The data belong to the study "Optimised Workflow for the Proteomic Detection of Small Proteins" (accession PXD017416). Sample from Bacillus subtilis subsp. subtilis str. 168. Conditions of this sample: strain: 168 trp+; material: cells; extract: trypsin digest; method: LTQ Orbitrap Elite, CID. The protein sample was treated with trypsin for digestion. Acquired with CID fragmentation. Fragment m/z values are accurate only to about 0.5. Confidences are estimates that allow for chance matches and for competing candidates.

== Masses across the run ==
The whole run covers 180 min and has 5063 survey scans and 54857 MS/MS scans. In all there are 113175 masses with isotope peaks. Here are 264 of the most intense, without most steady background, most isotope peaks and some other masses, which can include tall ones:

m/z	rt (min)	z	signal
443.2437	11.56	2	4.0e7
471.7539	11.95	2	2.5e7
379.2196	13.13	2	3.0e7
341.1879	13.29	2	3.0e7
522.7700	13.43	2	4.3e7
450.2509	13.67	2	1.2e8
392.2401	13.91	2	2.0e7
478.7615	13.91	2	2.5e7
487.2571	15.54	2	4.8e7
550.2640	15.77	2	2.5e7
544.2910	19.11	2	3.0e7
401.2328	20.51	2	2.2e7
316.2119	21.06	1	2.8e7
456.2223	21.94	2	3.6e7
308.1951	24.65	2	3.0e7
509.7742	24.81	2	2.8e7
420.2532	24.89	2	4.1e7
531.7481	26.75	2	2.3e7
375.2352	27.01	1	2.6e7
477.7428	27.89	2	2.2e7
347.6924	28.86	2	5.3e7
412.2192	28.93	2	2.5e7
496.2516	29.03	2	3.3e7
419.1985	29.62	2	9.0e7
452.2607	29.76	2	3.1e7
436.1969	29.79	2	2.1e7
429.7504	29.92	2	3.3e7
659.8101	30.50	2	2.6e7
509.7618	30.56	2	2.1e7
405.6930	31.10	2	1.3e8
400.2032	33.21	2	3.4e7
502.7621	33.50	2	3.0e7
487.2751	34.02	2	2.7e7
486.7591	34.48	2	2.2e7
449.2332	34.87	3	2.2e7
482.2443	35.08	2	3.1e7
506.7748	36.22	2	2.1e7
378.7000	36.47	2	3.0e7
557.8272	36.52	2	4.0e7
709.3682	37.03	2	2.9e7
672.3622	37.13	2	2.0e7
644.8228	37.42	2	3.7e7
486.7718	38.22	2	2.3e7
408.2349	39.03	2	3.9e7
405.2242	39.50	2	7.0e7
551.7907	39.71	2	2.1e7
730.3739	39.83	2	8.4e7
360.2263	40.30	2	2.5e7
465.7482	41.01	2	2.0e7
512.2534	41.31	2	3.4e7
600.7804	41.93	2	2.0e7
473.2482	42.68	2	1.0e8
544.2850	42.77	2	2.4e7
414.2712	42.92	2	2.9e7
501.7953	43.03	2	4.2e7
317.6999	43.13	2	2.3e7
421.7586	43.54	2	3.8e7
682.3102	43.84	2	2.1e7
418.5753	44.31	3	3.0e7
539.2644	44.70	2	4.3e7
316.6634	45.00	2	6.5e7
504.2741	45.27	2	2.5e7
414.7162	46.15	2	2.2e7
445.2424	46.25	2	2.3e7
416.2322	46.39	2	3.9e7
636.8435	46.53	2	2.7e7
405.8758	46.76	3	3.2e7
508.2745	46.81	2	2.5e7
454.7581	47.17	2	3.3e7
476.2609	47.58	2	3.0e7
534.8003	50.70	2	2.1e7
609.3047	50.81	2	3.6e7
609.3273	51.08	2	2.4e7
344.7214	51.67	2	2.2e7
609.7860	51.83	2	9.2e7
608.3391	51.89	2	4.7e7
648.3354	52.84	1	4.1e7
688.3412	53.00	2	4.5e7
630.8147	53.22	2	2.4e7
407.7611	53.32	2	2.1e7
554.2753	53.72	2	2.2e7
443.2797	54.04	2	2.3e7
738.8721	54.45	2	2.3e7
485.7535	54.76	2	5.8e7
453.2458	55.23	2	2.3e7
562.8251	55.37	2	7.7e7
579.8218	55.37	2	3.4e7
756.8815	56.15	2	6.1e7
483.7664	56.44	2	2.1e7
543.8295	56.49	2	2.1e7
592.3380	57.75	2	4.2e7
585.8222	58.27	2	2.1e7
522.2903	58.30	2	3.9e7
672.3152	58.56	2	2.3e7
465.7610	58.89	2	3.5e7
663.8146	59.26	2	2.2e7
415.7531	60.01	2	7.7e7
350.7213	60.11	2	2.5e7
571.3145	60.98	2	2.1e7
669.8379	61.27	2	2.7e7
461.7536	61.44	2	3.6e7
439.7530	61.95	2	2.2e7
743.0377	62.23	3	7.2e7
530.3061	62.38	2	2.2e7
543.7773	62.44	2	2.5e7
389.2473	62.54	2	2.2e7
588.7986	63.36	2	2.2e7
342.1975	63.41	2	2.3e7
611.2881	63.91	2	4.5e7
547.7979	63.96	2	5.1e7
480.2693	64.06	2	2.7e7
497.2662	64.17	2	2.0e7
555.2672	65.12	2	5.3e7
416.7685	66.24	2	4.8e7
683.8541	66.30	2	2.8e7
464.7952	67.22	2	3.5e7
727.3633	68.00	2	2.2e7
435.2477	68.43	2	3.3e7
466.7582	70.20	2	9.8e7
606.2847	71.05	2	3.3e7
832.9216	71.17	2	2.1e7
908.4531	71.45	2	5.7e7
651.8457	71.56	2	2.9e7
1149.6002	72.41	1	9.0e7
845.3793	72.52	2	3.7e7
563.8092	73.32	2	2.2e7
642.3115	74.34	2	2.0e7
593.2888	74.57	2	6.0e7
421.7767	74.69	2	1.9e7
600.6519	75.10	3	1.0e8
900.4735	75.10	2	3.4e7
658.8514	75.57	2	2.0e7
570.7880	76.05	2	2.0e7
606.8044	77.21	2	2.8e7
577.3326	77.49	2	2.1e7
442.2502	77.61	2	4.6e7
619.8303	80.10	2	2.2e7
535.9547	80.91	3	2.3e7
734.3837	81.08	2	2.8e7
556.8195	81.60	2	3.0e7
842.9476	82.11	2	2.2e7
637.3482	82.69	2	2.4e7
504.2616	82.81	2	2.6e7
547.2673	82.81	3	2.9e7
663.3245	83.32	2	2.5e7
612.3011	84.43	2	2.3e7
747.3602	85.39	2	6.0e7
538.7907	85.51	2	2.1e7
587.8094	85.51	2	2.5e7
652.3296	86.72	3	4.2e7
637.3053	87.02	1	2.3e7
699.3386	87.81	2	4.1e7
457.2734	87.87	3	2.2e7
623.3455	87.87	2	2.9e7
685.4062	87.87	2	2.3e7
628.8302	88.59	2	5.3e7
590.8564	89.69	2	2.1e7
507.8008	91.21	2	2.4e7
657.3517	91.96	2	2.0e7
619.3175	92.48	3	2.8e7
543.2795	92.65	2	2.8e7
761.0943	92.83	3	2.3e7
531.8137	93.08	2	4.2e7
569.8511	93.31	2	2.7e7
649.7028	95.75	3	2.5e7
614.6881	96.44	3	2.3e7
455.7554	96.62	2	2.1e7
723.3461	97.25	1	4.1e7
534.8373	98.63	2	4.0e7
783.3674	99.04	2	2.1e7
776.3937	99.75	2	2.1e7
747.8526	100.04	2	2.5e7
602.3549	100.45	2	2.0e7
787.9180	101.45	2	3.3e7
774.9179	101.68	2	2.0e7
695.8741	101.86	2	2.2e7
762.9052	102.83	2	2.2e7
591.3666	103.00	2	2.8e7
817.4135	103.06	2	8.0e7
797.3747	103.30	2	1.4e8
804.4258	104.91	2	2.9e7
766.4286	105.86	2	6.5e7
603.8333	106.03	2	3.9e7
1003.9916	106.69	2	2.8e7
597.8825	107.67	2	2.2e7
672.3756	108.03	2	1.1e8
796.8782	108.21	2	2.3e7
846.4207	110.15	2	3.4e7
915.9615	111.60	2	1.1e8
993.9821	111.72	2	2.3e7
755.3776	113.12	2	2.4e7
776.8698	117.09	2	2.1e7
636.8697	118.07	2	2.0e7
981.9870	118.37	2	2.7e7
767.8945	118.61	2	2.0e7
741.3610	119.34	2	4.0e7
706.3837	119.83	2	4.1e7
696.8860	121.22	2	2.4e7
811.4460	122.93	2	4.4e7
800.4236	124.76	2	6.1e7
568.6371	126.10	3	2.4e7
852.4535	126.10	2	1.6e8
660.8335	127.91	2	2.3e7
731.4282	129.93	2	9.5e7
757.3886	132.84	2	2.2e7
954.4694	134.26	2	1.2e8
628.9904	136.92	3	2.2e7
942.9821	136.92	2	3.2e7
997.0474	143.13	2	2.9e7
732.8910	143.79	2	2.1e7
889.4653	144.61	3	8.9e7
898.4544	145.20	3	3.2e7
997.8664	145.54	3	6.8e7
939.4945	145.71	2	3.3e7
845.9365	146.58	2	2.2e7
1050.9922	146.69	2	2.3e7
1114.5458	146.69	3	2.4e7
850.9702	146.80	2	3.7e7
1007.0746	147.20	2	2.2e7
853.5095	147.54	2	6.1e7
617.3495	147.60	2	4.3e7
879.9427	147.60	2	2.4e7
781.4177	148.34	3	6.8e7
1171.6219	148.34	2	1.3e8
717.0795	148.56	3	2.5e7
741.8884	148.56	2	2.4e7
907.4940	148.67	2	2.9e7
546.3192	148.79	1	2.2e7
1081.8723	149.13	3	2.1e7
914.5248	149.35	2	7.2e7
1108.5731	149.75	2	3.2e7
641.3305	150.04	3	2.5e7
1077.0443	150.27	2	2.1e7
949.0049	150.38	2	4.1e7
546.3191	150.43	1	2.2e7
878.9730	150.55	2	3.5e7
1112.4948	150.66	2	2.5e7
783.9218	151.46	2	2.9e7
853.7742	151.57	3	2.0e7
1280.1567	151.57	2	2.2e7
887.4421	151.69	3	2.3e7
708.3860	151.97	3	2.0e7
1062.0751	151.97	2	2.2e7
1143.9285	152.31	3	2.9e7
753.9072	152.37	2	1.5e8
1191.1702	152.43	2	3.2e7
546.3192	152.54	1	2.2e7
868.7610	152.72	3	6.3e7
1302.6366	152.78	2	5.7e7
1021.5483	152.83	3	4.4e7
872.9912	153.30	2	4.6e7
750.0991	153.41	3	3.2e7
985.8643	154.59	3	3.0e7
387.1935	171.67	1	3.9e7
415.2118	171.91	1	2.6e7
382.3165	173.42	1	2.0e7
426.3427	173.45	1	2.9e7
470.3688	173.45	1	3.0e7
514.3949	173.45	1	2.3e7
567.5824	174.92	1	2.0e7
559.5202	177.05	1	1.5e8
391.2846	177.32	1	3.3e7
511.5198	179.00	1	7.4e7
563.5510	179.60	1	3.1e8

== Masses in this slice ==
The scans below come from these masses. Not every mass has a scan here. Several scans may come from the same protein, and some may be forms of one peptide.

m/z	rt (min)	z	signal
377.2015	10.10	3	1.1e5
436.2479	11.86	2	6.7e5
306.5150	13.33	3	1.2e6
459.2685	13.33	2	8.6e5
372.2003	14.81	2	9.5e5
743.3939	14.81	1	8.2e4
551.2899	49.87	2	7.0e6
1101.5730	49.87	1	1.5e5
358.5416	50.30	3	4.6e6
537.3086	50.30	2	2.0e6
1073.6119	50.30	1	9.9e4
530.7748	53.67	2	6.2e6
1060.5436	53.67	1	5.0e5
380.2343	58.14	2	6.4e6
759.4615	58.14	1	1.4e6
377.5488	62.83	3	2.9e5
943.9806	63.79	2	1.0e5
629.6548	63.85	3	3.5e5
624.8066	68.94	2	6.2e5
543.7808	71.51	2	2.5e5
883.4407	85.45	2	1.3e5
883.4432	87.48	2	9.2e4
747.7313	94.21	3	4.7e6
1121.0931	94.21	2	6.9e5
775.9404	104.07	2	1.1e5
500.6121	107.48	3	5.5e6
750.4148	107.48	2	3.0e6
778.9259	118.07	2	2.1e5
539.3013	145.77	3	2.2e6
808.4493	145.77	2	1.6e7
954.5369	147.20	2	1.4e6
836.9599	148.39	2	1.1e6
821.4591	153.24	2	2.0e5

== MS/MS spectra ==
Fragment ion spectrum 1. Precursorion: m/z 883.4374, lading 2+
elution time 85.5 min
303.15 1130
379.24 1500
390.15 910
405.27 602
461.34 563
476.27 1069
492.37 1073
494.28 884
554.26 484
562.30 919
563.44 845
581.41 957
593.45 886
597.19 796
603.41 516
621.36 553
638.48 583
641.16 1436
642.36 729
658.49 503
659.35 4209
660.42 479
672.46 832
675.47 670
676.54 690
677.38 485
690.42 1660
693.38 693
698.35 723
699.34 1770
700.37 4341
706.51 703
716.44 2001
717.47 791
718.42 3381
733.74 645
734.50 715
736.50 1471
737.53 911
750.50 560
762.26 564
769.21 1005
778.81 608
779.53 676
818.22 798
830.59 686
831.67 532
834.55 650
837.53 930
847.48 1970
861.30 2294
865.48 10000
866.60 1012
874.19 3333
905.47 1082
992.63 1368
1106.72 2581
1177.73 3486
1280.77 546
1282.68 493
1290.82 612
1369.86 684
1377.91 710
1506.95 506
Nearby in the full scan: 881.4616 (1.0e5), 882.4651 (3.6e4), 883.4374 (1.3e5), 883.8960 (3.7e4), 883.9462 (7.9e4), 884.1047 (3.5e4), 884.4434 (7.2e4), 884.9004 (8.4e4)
Annotation: 1177.73 = y11, 874.19 = prec-18(2+), 1106.72 = y10, 379.24 = y3, 992.63 = y9, 905.47 = y8, 492.37 = y4, 476.27 = b4, 593.45 = y5, 818.22 = y15(2+), 1377.91 = y13, 706.51 = y6, 1369.86 = b13-18, 834.55 = y7, 1290.82 = y12, 1506.95 = y14, 660.42 = b6
Match: MQESLANSAQLTITMK, 90%
Protein: Dihydrolipoyllysine-residue acetyltransferase component of acetoin cleaving system (acoC, O31550)

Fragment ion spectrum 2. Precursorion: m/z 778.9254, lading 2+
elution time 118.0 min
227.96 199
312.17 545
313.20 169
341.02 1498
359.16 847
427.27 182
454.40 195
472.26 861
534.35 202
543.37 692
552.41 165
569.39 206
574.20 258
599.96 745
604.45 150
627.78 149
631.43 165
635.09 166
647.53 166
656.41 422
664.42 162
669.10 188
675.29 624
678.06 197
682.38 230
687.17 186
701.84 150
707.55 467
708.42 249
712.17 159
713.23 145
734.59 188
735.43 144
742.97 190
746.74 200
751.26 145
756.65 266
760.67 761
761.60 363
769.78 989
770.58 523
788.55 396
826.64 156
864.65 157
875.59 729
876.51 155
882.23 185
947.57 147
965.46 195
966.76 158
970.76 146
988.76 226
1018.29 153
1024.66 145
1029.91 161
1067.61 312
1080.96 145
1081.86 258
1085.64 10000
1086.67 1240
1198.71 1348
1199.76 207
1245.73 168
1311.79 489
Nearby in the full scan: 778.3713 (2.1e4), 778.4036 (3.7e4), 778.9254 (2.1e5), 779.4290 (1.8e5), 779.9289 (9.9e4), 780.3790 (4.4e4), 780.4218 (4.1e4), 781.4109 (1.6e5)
Annotation: 1085.64 = y9, 341.02 = b3-18, 1198.71 = y10, 1086.67 = y9+i, 769.78 = prec-18(2+), 472.26 = b4, 359.16 = b3, 599.96 = y10(2+), 875.59 = y7, 543.37 = y9(2+), 675.29 = y5, 312.17 = y2, 1311.79 = y11, 656.41 = y11(2+), 788.55 = y6, 1067.61 = y9-18, 574.20 = y4, 682.38 = b6, 1199.76 = y10+i, 569.39 = b5, 534.35 = y9-18(2+), 427.27 = y3, 1245.73 = b11, 876.51 = y7+i
Match: [Carbamidomethyl]-STILPLSLTFDHR, 50%
Protein: Dihydrolipoyllysine-residue acetyltransferase component of acetoin cleaving system (acoC, O31550), if the peptide is right

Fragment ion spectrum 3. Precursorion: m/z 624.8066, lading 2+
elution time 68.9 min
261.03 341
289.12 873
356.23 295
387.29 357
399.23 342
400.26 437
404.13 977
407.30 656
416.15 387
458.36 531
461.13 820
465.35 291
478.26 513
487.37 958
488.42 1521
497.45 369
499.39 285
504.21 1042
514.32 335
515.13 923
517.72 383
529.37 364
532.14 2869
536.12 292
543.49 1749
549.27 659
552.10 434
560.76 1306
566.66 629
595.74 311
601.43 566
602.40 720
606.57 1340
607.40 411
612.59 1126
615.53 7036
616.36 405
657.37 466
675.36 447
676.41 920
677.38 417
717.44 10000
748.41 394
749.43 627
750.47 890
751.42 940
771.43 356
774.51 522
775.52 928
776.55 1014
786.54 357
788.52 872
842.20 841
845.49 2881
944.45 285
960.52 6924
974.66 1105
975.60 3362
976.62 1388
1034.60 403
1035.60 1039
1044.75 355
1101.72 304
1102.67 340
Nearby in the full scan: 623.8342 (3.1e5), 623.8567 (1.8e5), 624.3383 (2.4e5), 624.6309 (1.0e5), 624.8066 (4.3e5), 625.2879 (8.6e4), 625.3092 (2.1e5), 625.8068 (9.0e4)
Annotation: 717.44 = y7, 615.53 = prec-18(2+), 960.52 = y10, 845.49 = y9, 532.14 = b5, 560.76 = y11(2+), 504.21 = a5, 404.13 = b3, 515.13 = b5-17, 289.12 = b2, 788.52 = y8, 461.13 = b4, 602.40 = y6-18, 549.27 = y5, 407.30 = y3, 478.26 = y4, 261.03 = a2, 514.32 = b5-18
Match: [Carbamidomethyl]-AC[Carbamidomethyl]DGAPAAAFLK, 80%
Protein: Dihydrolipoyllysine-residue acetyltransferase component of acetoin cleaving system (acoC, O31550), if the peptide is right

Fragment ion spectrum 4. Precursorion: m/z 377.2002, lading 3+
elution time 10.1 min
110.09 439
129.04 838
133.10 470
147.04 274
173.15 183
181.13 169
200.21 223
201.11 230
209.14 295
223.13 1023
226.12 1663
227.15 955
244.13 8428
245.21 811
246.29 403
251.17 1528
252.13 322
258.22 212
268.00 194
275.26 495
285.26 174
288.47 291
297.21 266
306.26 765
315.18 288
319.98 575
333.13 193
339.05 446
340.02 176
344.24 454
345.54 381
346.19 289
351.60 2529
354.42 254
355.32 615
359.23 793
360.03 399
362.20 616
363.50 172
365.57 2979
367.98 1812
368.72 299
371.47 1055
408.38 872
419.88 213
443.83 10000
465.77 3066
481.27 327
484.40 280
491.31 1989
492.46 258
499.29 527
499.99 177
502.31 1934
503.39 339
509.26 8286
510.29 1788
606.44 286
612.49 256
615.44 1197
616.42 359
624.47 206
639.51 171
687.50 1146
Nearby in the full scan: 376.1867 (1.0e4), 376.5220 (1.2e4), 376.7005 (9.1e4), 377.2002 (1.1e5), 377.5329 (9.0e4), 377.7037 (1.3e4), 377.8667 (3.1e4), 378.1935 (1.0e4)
Annotation: 443.83 = y8(2+), 244.13 = b2, 491.31 = y4, 226.12 = b2-18, 687.50 = y6, 371.47 = prec-18(3+), 408.38 = y7(2+), 275.26 = y2, 344.24 = y6(2+), 315.18 = b3, 147.04 = y1, 297.21 = b3-18
Match: DQAKPVSEQK, 99%
Protein: Dihydrolipoyllysine-residue acetyltransferase component of acetoin cleaving system (acoC, O31550)

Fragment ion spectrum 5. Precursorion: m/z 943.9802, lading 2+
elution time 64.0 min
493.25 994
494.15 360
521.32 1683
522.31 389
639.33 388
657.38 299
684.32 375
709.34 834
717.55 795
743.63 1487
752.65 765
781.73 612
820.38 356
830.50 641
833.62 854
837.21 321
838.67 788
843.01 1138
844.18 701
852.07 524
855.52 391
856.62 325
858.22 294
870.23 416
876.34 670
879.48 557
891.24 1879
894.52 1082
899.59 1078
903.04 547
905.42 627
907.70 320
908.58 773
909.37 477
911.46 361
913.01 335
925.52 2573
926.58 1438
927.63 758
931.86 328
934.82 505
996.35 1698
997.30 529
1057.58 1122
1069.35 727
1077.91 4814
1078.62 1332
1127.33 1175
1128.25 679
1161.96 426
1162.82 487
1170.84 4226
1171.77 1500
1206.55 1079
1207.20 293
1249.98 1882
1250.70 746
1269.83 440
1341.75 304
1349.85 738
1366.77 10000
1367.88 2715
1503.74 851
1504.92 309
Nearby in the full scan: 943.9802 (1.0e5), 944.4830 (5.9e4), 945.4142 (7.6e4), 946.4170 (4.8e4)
Annotation: 1366.77 = y11, 1170.84 = y9, 1367.88 = y11+i, 925.52 = y7-18, 521.32 = b5, 1171.77 = y9+i, 743.63 = y12-18(2+), 843.01 = y14-18(2+), 1057.58 = y8, 899.59 = y15-18(2+), 493.25 = a5, 1503.74 = y12, 709.34 = y5, 717.55 = b7, 908.58 = y15(2+), 752.65 = y12(2+), 1349.85 = y11-17, 830.50 = b8, 852.07 = y14(2+), 1269.83 = y10, 522.31 = b5+i, 1504.92 = y12+i, 1341.75 = b12
Match: ALQAHPVLNSFYQNER, 99%
Protein: Dihydrolipoyllysine-residue acetyltransferase component of acetoin cleaving system (acoC, O31550)

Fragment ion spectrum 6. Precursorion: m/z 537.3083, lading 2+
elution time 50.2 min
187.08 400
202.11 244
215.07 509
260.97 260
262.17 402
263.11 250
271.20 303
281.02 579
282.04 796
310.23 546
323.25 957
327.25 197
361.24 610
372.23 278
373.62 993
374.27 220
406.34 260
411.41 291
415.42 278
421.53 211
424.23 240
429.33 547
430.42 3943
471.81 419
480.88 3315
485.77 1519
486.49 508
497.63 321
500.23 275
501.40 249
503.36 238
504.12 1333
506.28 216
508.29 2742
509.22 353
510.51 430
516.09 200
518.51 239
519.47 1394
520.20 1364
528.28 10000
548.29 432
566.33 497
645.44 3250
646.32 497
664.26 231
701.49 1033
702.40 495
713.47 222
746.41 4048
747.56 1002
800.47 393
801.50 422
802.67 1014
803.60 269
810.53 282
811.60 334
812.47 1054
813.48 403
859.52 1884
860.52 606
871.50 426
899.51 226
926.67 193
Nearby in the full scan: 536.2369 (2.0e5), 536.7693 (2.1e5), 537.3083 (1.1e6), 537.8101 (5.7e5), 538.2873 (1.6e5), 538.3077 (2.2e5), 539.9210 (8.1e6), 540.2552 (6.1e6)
Annotation: 528.28 = prec-18(2+), 746.41 = y6, 430.42 = y7(2+), 480.88 = y8(2+), 645.44 = y5, 508.29 = y4, 859.52 = y7, 812.47 = b7, 747.56 = y6+i, 373.62 = y6(2+), 323.25 = y5(2+), 361.24 = y3, 860.52 = y7+i, 429.33 = b4, 310.23 = b3-18, 215.07 = b2, 646.32 = y5+i, 566.33 = b5, 548.29 = b5-18, 871.50 = a8, 813.48 = b7+i, 262.17 = y2, 187.08 = a2, 509.22 = y4+i, 899.51 = b8, 713.47 = b6
Match: LTITHFVSR, 99%
Protein: Dihydrolipoyllysine-residue acetyltransferase component of acetoin cleaving system (acoC, O31550)

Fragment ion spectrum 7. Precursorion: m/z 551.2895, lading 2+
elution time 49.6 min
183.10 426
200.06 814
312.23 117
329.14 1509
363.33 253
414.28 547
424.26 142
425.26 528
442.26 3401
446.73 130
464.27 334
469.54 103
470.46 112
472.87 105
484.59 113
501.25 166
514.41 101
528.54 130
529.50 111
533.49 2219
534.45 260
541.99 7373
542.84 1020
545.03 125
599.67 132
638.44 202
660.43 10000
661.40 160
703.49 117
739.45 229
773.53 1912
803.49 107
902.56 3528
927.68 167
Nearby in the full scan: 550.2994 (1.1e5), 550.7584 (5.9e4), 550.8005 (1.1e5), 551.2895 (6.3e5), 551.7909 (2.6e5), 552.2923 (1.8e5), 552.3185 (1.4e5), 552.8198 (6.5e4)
Annotation: 660.43 = y6, 541.99 = prec-18(2+), 902.56 = y8, 442.26 = b4, 773.53 = y7, 329.14 = b3, 200.06 = b2, 414.28 = a4, 425.26 = b4-17, 183.10 = b2-17, 464.27 = y4, 363.33 = y3, 739.45 = b7, 638.44 = b6, 661.40 = y6+i, 312.23 = b3-17
Match: AQEIPVTGMR, 99%
Protein: Dihydrolipoyllysine-residue acetyltransferase component of acetoin cleaving system (acoC, O31550)

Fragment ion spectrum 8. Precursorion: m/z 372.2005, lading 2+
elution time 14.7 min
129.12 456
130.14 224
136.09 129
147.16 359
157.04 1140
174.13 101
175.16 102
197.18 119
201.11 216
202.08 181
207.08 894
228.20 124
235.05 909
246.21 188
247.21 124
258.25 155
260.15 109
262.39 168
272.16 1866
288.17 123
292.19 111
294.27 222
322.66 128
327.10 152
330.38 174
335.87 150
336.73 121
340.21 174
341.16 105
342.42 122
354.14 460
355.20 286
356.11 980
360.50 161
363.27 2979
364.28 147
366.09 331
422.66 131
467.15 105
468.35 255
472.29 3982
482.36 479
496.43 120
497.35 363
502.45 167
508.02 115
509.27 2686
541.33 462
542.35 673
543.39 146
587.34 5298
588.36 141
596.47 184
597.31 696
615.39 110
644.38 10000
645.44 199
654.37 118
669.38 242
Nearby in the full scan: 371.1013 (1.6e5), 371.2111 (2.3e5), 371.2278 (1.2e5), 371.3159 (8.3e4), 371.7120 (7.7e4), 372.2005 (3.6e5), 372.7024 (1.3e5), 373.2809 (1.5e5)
Annotation: 644.38 = y6, 587.34 = y5, 472.29 = y4, 363.27 = prec-18(2+), 272.16 = b3, 157.04 = b2, 597.31 = b6, 147.16 = y1, 468.35 = b5, 294.27 = y5(2+), 645.44 = y6+i, 588.36 = y5+i
Match: VGDPVEK, 98%
Protein: Dihydrolipoyllysine-residue acetyltransferase component of acetoin cleaving system (acoC, O31550)

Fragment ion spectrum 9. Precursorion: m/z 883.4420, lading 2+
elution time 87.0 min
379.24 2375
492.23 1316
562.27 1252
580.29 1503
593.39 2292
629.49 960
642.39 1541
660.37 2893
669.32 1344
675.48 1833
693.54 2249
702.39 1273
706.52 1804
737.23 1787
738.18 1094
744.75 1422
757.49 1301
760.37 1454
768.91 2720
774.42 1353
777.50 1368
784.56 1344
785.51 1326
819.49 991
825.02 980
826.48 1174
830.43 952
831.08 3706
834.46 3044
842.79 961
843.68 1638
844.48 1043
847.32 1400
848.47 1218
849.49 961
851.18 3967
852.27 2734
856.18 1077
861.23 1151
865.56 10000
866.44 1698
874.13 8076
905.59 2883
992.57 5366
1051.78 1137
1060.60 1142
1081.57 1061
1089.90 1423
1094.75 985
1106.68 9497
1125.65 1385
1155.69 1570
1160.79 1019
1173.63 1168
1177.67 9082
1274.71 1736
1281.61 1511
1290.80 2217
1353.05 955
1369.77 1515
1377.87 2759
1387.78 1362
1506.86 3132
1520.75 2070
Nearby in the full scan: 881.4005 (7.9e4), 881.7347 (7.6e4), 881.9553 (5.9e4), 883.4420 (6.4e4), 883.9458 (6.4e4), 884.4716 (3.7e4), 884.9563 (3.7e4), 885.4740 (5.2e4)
Same precursor as scan 1. Shared peaks include scan 1's y7, y8, y9, y10, y11, y12, y13 and y14.
Annotation: 1106.68 = y10, 1177.67 = y11, 874.13 = prec-18(2+), 992.57 = y9, 1506.86 = y14, 834.46 = y7, 660.37 = b6, 905.59 = y8, 1377.87 = y13, 379.24 = y3, 593.39 = y5, 1290.80 = y12, 706.52 = y6, 1274.71 = b12, 1155.69 = b11-18, 642.39 = b6-18, 1369.77 = b13-18, 1387.78 = b13, 774.42 = b7, 492.23 = y4, 1173.63 = b11, 1060.60 = b10
Match: MQESLANSAQLTITMK, 99%
Protein: Dihydrolipoyllysine-residue acetyltransferase component of acetoin cleaving system (acoC, O31550)

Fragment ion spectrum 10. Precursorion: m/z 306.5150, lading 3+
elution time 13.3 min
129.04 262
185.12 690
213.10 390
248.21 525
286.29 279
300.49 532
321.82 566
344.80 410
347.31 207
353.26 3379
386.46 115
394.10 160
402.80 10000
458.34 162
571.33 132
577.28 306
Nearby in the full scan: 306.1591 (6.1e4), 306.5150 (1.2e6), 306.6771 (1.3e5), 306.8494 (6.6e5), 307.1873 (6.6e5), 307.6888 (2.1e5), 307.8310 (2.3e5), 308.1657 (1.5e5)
Annotation: 402.80 = y7(2+), 353.26 = y6(2+), 185.12 = a2, 300.49 = prec-18(3+), 248.21 = y2, 213.10 = b2, 577.28 = y5, 286.29 = b5(2+), 129.04 = y1-18, 347.31 = y3, 571.33 = b5
Match: IVKDDVTK, 99%
Protein: Dihydrolipoyllysine-residue acetyltransferase component of acetoin cleaving system (acoC, O31550)

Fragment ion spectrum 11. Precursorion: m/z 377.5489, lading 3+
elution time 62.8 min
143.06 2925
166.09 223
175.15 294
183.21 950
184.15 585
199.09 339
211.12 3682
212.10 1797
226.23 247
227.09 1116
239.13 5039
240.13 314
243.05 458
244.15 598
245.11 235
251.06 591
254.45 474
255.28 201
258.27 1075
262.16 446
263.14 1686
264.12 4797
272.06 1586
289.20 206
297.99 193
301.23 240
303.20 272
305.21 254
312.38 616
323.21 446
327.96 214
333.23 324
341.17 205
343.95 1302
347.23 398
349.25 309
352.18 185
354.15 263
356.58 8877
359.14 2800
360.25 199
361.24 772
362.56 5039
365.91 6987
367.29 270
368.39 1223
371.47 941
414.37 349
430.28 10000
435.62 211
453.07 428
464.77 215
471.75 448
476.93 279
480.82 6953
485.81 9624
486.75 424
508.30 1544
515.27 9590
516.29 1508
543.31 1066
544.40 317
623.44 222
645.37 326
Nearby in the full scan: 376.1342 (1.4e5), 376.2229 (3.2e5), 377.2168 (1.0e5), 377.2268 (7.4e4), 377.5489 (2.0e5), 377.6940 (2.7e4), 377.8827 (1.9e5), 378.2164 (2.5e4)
Relative to scan 6, the neutral mass is about 57.02 Da heavier. Recurring here: scan 6's y2, y3, y4, y5, y7(2+) and y8(2+). Shifted by that mass: scan 6's b2 to 272.06, b5 to 623.44.
Annotation: 430.28 = y7(2+), 480.82 = y8(2+), 143.06 = a1, 272.06 = b2, 508.30 = y4, 371.47 = prec-18(3+), 361.24 = y3, 262.16 = y2, 645.37 = y5, 175.15 = y1, 623.44 = b5
Match: [Carbamidomethyl]-LTITHFVSR, 65%
Protein: Dihydrolipoyllysine-residue acetyltransferase component of acetoin cleaving system (acoC, O31550), if the peptide is right

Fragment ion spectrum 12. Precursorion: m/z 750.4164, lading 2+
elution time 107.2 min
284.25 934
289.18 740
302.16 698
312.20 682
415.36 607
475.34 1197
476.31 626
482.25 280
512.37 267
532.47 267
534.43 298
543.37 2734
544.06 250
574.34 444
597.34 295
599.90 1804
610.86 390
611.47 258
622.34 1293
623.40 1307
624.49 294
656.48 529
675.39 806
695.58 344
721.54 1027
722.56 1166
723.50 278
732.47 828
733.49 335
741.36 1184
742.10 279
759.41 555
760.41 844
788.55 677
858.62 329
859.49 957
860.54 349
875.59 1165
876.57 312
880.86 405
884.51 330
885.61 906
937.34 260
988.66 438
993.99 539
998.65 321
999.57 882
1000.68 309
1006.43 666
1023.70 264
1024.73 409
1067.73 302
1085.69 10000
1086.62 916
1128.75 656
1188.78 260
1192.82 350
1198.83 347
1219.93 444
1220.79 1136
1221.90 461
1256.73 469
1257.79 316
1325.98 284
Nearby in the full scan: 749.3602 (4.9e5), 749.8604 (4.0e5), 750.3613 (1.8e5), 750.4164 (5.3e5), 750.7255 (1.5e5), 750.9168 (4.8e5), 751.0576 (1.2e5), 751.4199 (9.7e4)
Annotation: 1085.69 = y9, 543.37 = y9(2+), 599.90 = y10(2+), 741.36 = prec-18(2+), 875.59 = y7, 284.25 = b3-18, 1086.62 = y9+i, 675.39 = y5, 302.16 = b3, 312.20 = y2, 788.55 = y6, 415.36 = b4, 656.48 = y11(2+), 574.34 = y4, 988.66 = y8, 1198.83 = y10, 876.57 = y7+i, 1067.73 = y9-18, 1325.98 = b12, 512.37 = b5, 1188.78 = b11
Match: STILPLSLTFDHR, 99%
Protein: Dihydrolipoyllysine-residue acetyltransferase component of acetoin cleaving system (acoC, O31550)

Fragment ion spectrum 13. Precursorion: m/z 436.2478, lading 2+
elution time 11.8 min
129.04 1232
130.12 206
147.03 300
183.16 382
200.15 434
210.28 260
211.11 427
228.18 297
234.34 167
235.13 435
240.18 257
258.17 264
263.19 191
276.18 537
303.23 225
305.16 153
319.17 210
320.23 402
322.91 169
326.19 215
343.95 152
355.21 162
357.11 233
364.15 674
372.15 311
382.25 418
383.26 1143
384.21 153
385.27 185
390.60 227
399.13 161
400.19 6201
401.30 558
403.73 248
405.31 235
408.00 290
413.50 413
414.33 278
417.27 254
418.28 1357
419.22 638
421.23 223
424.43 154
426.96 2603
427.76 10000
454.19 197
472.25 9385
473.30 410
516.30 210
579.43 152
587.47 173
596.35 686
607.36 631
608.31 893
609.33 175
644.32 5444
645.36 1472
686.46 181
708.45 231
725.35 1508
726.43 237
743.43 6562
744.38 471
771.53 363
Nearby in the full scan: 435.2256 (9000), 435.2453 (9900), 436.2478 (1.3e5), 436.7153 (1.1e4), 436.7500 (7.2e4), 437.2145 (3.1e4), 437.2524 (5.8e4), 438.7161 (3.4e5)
Compared with scan 8, this peptide measures about 128.09 Da heavier. Shared peaks include scan 8's y1, y4 and y6. Shifted by that mass: scan 8's b3 to 400.19 (b4 here), b5 to 596.35 (b6 here), b6 to 725.35 (b7 here).
Annotation: 472.25 = y4, 743.43 = y7, 400.19 = b4, 644.32 = y6, 426.96 = prec-18(2+), 725.35 = b7, 645.36 = y6+i, 129.04 = y1-18, 383.26 = b4-17, 596.35 = b6, 401.30 = b4+i, 276.18 = y2, 744.38 = y7+i, 200.15 = a2, 211.11 = b2-17, 382.25 = b4-18, 473.30 = y4+i, 147.03 = y1, 228.18 = b2, 258.17 = y2-18, 384.21 = b4-17+i
Match: KVGDPVEK, 99%
Protein: Dihydrolipoyllysine-residue acetyltransferase component of acetoin cleaving system (acoC, O31550)

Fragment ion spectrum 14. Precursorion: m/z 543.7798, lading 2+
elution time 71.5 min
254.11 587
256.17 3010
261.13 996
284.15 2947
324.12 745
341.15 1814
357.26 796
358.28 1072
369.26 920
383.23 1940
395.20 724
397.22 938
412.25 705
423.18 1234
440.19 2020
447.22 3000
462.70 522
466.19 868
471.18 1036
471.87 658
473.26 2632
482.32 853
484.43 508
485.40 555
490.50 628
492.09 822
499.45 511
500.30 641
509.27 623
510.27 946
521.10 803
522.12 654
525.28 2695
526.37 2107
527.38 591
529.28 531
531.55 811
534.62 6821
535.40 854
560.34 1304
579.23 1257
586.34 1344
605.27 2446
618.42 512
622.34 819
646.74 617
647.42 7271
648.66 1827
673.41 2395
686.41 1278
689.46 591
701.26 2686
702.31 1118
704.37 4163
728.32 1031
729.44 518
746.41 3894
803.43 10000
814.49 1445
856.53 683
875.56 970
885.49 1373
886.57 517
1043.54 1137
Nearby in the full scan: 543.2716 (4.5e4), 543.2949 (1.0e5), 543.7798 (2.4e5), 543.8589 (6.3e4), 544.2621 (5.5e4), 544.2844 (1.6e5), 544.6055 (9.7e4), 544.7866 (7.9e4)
Annotation: 647.42 = y5, 534.62 = prec-18(2+), 746.41 = y6, 447.22 = y3, 440.19 = b4, 341.15 = b3, 560.34 = y4, 423.18 = b4-17, 261.13 = y2, 875.56 = y7, 510.27 = b5-17, 622.34 = b6-18, 324.12 = b3-17, 412.25 = a4, 509.27 = b5-18
Match: [Delta:H(2)C(2)]-QGEVSIWNK, 90%
Protein: Dihydrolipoyllysine-residue acetyltransferase component of acetoin cleaving system (acoC, O31550)

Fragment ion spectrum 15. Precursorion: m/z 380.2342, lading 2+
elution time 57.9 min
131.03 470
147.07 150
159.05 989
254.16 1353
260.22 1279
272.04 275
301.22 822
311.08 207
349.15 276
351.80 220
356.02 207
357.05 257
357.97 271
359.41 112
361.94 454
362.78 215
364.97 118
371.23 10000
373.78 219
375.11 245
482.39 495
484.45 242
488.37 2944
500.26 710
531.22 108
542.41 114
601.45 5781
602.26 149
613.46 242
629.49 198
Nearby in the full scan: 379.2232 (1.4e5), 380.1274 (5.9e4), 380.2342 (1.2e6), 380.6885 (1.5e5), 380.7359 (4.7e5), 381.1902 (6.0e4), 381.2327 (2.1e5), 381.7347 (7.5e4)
Annotation: 371.23 = prec-18(2+), 601.45 = y5, 488.37 = y4, 254.16 = b3-18, 260.22 = y2, 159.05 = b2, 301.22 = y5(2+), 500.26 = b5, 482.39 = b5-18, 131.03 = a2, 272.04 = b3, 375.11 = y3, 613.46 = b6, 351.80 = y6(2+), 147.07 = y1, 602.26 = y5+i
Match: GTLIDIK, 99%
Protein: Dihydrolipoyllysine-residue acetyltransferase component of acetoin cleaving system (acoC, O31550)

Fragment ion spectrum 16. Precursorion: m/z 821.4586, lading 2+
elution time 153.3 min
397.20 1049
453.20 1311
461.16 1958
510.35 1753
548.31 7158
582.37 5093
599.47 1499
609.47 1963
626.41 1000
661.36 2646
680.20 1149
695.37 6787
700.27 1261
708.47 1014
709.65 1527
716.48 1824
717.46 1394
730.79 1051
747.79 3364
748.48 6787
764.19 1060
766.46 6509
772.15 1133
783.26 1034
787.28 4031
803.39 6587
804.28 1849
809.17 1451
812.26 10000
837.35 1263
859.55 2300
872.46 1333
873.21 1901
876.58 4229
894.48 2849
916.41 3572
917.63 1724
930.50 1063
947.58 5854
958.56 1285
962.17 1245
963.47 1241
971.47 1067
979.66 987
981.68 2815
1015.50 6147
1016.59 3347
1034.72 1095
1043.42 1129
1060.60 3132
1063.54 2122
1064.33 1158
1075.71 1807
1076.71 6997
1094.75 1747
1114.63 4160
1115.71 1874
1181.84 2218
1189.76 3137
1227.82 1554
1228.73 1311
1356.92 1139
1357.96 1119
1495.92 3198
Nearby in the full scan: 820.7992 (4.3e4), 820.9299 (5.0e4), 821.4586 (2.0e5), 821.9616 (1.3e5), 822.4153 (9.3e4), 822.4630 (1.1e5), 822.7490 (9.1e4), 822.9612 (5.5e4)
Annotation: 812.26 = prec-18(2+), 548.31 = y5, 1076.71 = b10-18, 695.37 = b6, 748.48 = y7, 766.46 = b7, 947.58 = y9, 582.37 = b5, 876.58 = y8, 1495.92 = b14, 1189.76 = y11, 1060.60 = y10, 894.48 = b8, 981.68 = b9, 661.36 = y6, 859.55 = y8-17, 1181.84 = b11, 461.16 = y4, 1094.75 = b10, 453.20 = b4, 963.47 = b9-18, 930.50 = y9-17, 708.47 = y13(2+)
Match: [Delta:H(2)C(2)]-LSLIELAQSISENAK, 90%
Protein: Dihydrolipoyllysine-residue acetyltransferase component of acetoin cleaving system (acoC, O31550)

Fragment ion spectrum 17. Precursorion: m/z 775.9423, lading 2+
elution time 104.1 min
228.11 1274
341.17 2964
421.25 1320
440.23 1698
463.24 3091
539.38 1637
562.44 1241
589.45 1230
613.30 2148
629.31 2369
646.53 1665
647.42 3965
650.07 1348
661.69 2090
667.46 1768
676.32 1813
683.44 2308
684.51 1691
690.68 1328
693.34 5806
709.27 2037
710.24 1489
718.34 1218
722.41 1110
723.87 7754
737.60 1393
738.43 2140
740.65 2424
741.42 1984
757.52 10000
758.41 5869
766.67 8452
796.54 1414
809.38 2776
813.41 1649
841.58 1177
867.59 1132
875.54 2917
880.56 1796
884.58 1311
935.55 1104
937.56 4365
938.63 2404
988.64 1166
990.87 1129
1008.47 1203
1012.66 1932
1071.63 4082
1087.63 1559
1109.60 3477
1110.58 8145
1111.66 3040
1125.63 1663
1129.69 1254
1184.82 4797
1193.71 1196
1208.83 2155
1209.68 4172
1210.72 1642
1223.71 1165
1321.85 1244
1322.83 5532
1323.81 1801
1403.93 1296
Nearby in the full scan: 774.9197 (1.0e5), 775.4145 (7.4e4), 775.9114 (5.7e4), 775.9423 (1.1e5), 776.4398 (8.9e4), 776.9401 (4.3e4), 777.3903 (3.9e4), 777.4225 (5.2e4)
Annotation: 766.67 = prec-18(2+), 693.34 = b14(2+), 1184.82 = b12, 1071.63 = b11, 463.24 = y4-17, 875.54 = b9, 740.65 = y14(2+), 738.43 = b8, 1012.66 = y9, 676.32 = y6, 667.46 = b7, 1125.63 = y10, 813.41 = y7, 539.38 = b6, 884.58 = y8
Match: AAVLALQAHPVLNSF, 99%
Protein: Dihydrolipoyllysine-residue acetyltransferase component of acetoin cleaving system (acoC, O31550)

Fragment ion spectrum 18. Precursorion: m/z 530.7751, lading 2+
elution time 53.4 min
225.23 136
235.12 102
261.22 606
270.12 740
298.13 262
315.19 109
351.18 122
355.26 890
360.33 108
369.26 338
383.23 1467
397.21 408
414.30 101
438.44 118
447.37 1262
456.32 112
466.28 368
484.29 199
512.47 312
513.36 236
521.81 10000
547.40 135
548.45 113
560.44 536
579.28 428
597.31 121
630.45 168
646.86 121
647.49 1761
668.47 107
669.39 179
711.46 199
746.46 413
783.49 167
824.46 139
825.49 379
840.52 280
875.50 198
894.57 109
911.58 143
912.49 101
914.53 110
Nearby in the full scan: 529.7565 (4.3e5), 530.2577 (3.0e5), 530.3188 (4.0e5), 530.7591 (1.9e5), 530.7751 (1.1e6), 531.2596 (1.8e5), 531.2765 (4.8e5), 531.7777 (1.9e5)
Relative to scan 14, this peptide measures about 26.01 Da lighter. Recurring here: that scan's y2, y3, y4, y5 and y6.
Annotation: 521.81 = prec-18(2+), 647.49 = y5, 447.37 = y3, 261.22 = y2, 560.44 = y4, 746.46 = y6, 397.21 = b4-17, 298.13 = b3-17
Match: QGEVSIWNK, 99%
Protein: Dihydrolipoyllysine-residue acetyltransferase component of acetoin cleaving system (acoC, O31550)

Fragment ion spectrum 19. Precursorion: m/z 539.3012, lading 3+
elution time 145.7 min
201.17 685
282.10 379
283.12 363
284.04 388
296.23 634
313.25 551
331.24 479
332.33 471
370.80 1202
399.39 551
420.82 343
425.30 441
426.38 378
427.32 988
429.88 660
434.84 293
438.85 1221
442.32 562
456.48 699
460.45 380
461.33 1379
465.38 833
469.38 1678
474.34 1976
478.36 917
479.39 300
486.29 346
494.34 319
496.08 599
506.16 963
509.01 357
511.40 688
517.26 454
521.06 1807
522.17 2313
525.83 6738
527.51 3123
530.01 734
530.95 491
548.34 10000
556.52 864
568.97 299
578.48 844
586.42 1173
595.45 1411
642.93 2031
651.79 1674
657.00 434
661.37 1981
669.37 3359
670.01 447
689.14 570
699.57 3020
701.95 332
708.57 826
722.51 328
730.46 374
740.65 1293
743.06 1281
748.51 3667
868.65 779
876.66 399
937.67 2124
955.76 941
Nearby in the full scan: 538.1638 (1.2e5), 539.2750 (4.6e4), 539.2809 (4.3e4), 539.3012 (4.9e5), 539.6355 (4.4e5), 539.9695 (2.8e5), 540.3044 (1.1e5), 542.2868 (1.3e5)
Relative to scan 16, the neutral mass is about 26.02 Da lighter. The peaks in common include scan 16's y4, y5, y6, y7, y8 and y13(2+). Shifted by that mass: scan 16's b4 to 427.32, b5 to 556.52, b6 to 669.37, b7 to 740.65, b8 to 868.65.
Annotation: 548.34 = y5, 525.83 = b10-18(2+), 748.51 = y7, 669.37 = b6, 699.57 = y13-18(2+) or b13(2+), 937.67 = b9-18, 642.93 = b12(2+) or y12-18(2+), 661.37 = y6, 474.34 = y9(2+), 469.38 = b9-18(2+), 651.79 = y12(2+), 595.45 = y11(2+), 461.33 = y4, 740.65 = b7, 743.06 = y14-18(2+), 438.85 = y8(2+), 370.80 = b7(2+), 586.42 = y11-18(2+), 427.32 = b4, 955.76 = b9, 478.36 = b9(2+), 556.52 = b5, 578.48 = b11(2+), 465.38 = y9-18(2+), 708.57 = y13(2+), 868.65 = b8, 296.23 = b3-18, 876.66 = y8, 722.51 = b7-18, 434.84 = b8(2+)
Match: LSLIELAQSISENAK, 99%
Protein: Dihydrolipoyllysine-residue acetyltransferase component of acetoin cleaving system (acoC, O31550)

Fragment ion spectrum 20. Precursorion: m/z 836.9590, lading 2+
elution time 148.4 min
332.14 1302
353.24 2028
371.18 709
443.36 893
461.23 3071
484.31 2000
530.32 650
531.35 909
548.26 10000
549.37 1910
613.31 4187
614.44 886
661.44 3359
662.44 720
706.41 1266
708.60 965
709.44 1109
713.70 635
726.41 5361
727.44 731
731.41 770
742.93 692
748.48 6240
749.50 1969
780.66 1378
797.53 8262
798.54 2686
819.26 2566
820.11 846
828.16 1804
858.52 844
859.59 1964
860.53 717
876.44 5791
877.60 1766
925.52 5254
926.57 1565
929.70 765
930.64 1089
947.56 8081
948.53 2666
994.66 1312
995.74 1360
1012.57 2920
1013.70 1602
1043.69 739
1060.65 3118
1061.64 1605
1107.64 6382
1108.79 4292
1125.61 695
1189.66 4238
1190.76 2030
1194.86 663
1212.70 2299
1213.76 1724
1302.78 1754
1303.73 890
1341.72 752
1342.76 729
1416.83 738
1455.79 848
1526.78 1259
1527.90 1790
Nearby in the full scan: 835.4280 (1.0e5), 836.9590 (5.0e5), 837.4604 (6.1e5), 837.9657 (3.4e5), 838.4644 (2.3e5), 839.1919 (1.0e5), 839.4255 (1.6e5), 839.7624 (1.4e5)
Against scan 19, this peptide measures about 57.02 Da heavier. The peaks in common include scan 19's y4, y5, y6, y7, y8 and y13(2+). Moved by the same mass: that scan's b4 to 484.31, b5 to 613.31, b6 to 726.41, b7 to 797.53, b8 to 925.52.
Annotation: 548.26 = y5, 797.53 = b7, 947.56 = y9, 1107.64 = b10-18, 748.48 = y7, 876.44 = y8, 726.41 = b6, 925.52 = b8, 1108.79 = b10-18+i, 1189.66 = y11, 613.31 = b5, 661.44 = y6, 1060.65 = y10, 461.23 = y4, 1012.57 = b9, 798.54 = b7+i, 948.53 = y9+i, 1212.70 = b11, 1190.76 = y11+i, 353.24 = b3-18, 484.31 = b4, 749.50 = y7+i, 549.37 = y5+i, 828.16 = prec-18(2+), 877.60 = y8+i, 1302.78 = y12, 1213.76 = b11+i, 1061.64 = y10+i, 1013.70 = b9+i, 926.57 = b8+i, 332.14 = y3, 1526.78 = b14, 709.44 = b6-17, 708.60 = y13(2+), 1303.73 = y12+i, 614.44 = b5+i, 1455.79 = b13, 858.52 = y8-18, 731.41 = y7-17, 1341.72 = b12, 1043.69 = y10-17, 727.44 = b6+i, 1342.76 = b12+i, 662.44 = y6+i, 371.18 = b3, 1125.61 = b10, 742.93 = y14-18(2+), 1194.86 = b11-18, 530.32 = y5-18
Match: [Carbamidomethyl]-LSLIELAQSISENAK, 70%
Protein: Dihydrolipoyllysine-residue acetyltransferase component of acetoin cleaving system (acoC, O31550), if the peptide is right

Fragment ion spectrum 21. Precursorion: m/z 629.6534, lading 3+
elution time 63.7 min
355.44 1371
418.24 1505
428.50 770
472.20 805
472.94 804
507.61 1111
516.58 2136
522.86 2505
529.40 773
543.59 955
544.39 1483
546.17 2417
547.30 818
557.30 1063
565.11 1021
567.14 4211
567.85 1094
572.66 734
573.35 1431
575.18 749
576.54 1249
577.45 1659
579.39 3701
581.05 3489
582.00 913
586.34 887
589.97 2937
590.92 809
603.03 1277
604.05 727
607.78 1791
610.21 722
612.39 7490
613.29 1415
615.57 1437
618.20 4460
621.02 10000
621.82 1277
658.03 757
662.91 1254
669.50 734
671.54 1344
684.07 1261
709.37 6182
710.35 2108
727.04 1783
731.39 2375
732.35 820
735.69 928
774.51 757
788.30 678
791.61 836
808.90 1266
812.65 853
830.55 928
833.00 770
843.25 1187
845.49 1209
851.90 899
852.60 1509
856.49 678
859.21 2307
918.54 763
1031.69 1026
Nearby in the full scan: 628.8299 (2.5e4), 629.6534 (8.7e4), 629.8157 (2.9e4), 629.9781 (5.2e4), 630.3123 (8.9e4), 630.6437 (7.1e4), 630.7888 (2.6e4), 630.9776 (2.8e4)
The same neutral mass as scan 5, in a different charge state and at about the same time. Shared peaks include scan 5's b8, y5 and y14(2+).
Annotation: 709.37 = y5, 618.20 = b6, 581.05 = b11-18(2+), 589.97 = b11(2+), 546.17 = y4, 516.58 = b10(2+), 710.35 = y5+i, 418.24 = y3, 671.54 = b12(2+), 684.07 = y11(2+), 1031.69 = b10, 735.69 = b13(2+), 830.55 = b8, 851.90 = y14(2+), 547.30 = y4+i, 472.94 = b9(2+), 788.30 = y13(2+), 856.49 = y6
Match: ALQAHPVLNSFYQNER, 99%
Protein: Dihydrolipoyllysine-residue acetyltransferase component of acetoin cleaving system (acoC, O31550)

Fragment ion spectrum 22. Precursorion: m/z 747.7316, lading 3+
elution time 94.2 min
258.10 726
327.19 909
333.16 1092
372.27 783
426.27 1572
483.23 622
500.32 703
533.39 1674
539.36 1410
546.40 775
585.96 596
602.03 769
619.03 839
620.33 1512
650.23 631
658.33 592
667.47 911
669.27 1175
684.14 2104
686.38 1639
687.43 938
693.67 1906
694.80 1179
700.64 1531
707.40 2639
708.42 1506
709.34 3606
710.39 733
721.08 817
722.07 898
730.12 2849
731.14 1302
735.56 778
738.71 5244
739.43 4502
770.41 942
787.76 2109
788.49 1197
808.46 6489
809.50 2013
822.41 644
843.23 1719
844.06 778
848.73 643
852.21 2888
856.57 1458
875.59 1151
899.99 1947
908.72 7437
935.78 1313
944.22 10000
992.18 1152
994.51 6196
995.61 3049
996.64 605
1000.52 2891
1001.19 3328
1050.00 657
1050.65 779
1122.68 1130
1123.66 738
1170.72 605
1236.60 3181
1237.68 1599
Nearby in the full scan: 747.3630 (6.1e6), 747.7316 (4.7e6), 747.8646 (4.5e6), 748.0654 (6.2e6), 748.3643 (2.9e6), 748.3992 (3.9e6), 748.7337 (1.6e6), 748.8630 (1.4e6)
Relative to scan 5, the neutral mass is about 354.23 Da heavier. The peaks in common include scan 5's y5, y9, y14(2+) and y15(2+). Moved by the same mass: scan 5's b5 to 875.59 (b9 here).
Annotation: 944.22 = y16(2+), 908.72 = y15(2+), 738.71 = b8, 709.34 = y5, 1000.52 = y17(2+), 852.21 = y14(2+), 787.76 = y13(2+), 684.14 = y11(2+), 693.67 = b14(2+), 426.27 = b5, 700.64 = y18(3+), 856.57 = y6, 539.36 = b6, 875.59 = b9, 667.47 = b7, 327.19 = a4, 546.40 = y4, 710.39 = y5+i, 1050.00 = y18(2+), 848.73 = b16(2+), 1170.72 = y9, 585.96 = y9(2+)
Match: AAVLALQAHPVLNSFYQNER, 99%
Protein: Dihydrolipoyllysine-residue acetyltransferase component of acetoin cleaving system (acoC, O31550)

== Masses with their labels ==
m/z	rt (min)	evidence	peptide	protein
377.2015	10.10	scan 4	DQAKPVSEQK	acoC
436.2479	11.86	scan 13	KVGDPVEK	acoC
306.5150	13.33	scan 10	IVKDDVTK	acoC
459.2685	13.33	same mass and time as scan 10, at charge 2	IVKDDVTK	acoC
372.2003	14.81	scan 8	VGDPVEK	acoC
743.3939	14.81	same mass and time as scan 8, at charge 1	VGDPVEK	acoC
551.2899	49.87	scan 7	AQEIPVTGMR	acoC
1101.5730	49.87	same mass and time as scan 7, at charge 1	AQEIPVTGMR	acoC
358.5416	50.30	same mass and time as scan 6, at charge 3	LTITHFVSR	acoC
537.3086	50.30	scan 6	LTITHFVSR	acoC
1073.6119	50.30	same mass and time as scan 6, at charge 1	LTITHFVSR	acoC
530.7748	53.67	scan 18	QGEVSIWNK	acoC
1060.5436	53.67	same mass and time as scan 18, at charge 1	QGEVSIWNK	acoC
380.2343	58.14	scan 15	GTLIDIK	acoC
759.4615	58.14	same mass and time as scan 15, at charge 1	GTLIDIK	acoC
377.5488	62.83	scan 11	[Carbamidomethyl]-LTITHFVSR (uncertain)	acoC, if the peptide is right
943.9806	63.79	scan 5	ALQAHPVLNSFYQNER	acoC
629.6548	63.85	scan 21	ALQAHPVLNSFYQNER	acoC
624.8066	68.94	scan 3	[Carbamidomethyl]-AC[Carbamidomethyl]DGAPAAAFLK (uncertain)	acoC, if the peptide is right
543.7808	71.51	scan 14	[Delta:H(2)C(2)]-QGEVSIWNK	acoC
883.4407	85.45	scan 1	MQESLANSAQLTITMK	acoC
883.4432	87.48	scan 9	MQESLANSAQLTITMK	acoC
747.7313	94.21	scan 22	AAVLALQAHPVLNSFYQNER	acoC
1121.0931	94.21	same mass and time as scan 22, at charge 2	AAVLALQAHPVLNSFYQNER	acoC
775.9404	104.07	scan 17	AAVLALQAHPVLNSF	acoC
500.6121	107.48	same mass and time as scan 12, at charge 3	STILPLSLTFDHR	acoC
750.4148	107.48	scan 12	STILPLSLTFDHR	acoC
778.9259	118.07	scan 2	[Carbamidomethyl]-STILPLSLTFDHR (uncertain)	acoC, if the peptide is right
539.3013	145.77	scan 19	LSLIELAQSISENAK	acoC
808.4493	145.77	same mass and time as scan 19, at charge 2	LSLIELAQSISENAK	acoC
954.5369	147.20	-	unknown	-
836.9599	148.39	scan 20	[Carbamidomethyl]-LSLIELAQSISENAK (uncertain)	acoC, if the peptide is right
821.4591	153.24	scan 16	[Delta:H(2)C(2)]-LSLIELAQSISENAK	acoC

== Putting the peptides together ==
- Scans 1, 4, 5, 6, 7, 8, 9, 10, 12, 13, 14, 15, 16, 17, 18, 19, 21 and 22: 14 peptides of Dihydrolipoyllysine-residue acetyltransferase component of acetoin cleaving system (acoC, O31550). These scans cover residues 16-32, 54-60, 146-153, 161-180, 187-202, 227-255, 285-299 and 360-372 of its 398 residues. Scans 2, 3, 11 and 20 may belong here too.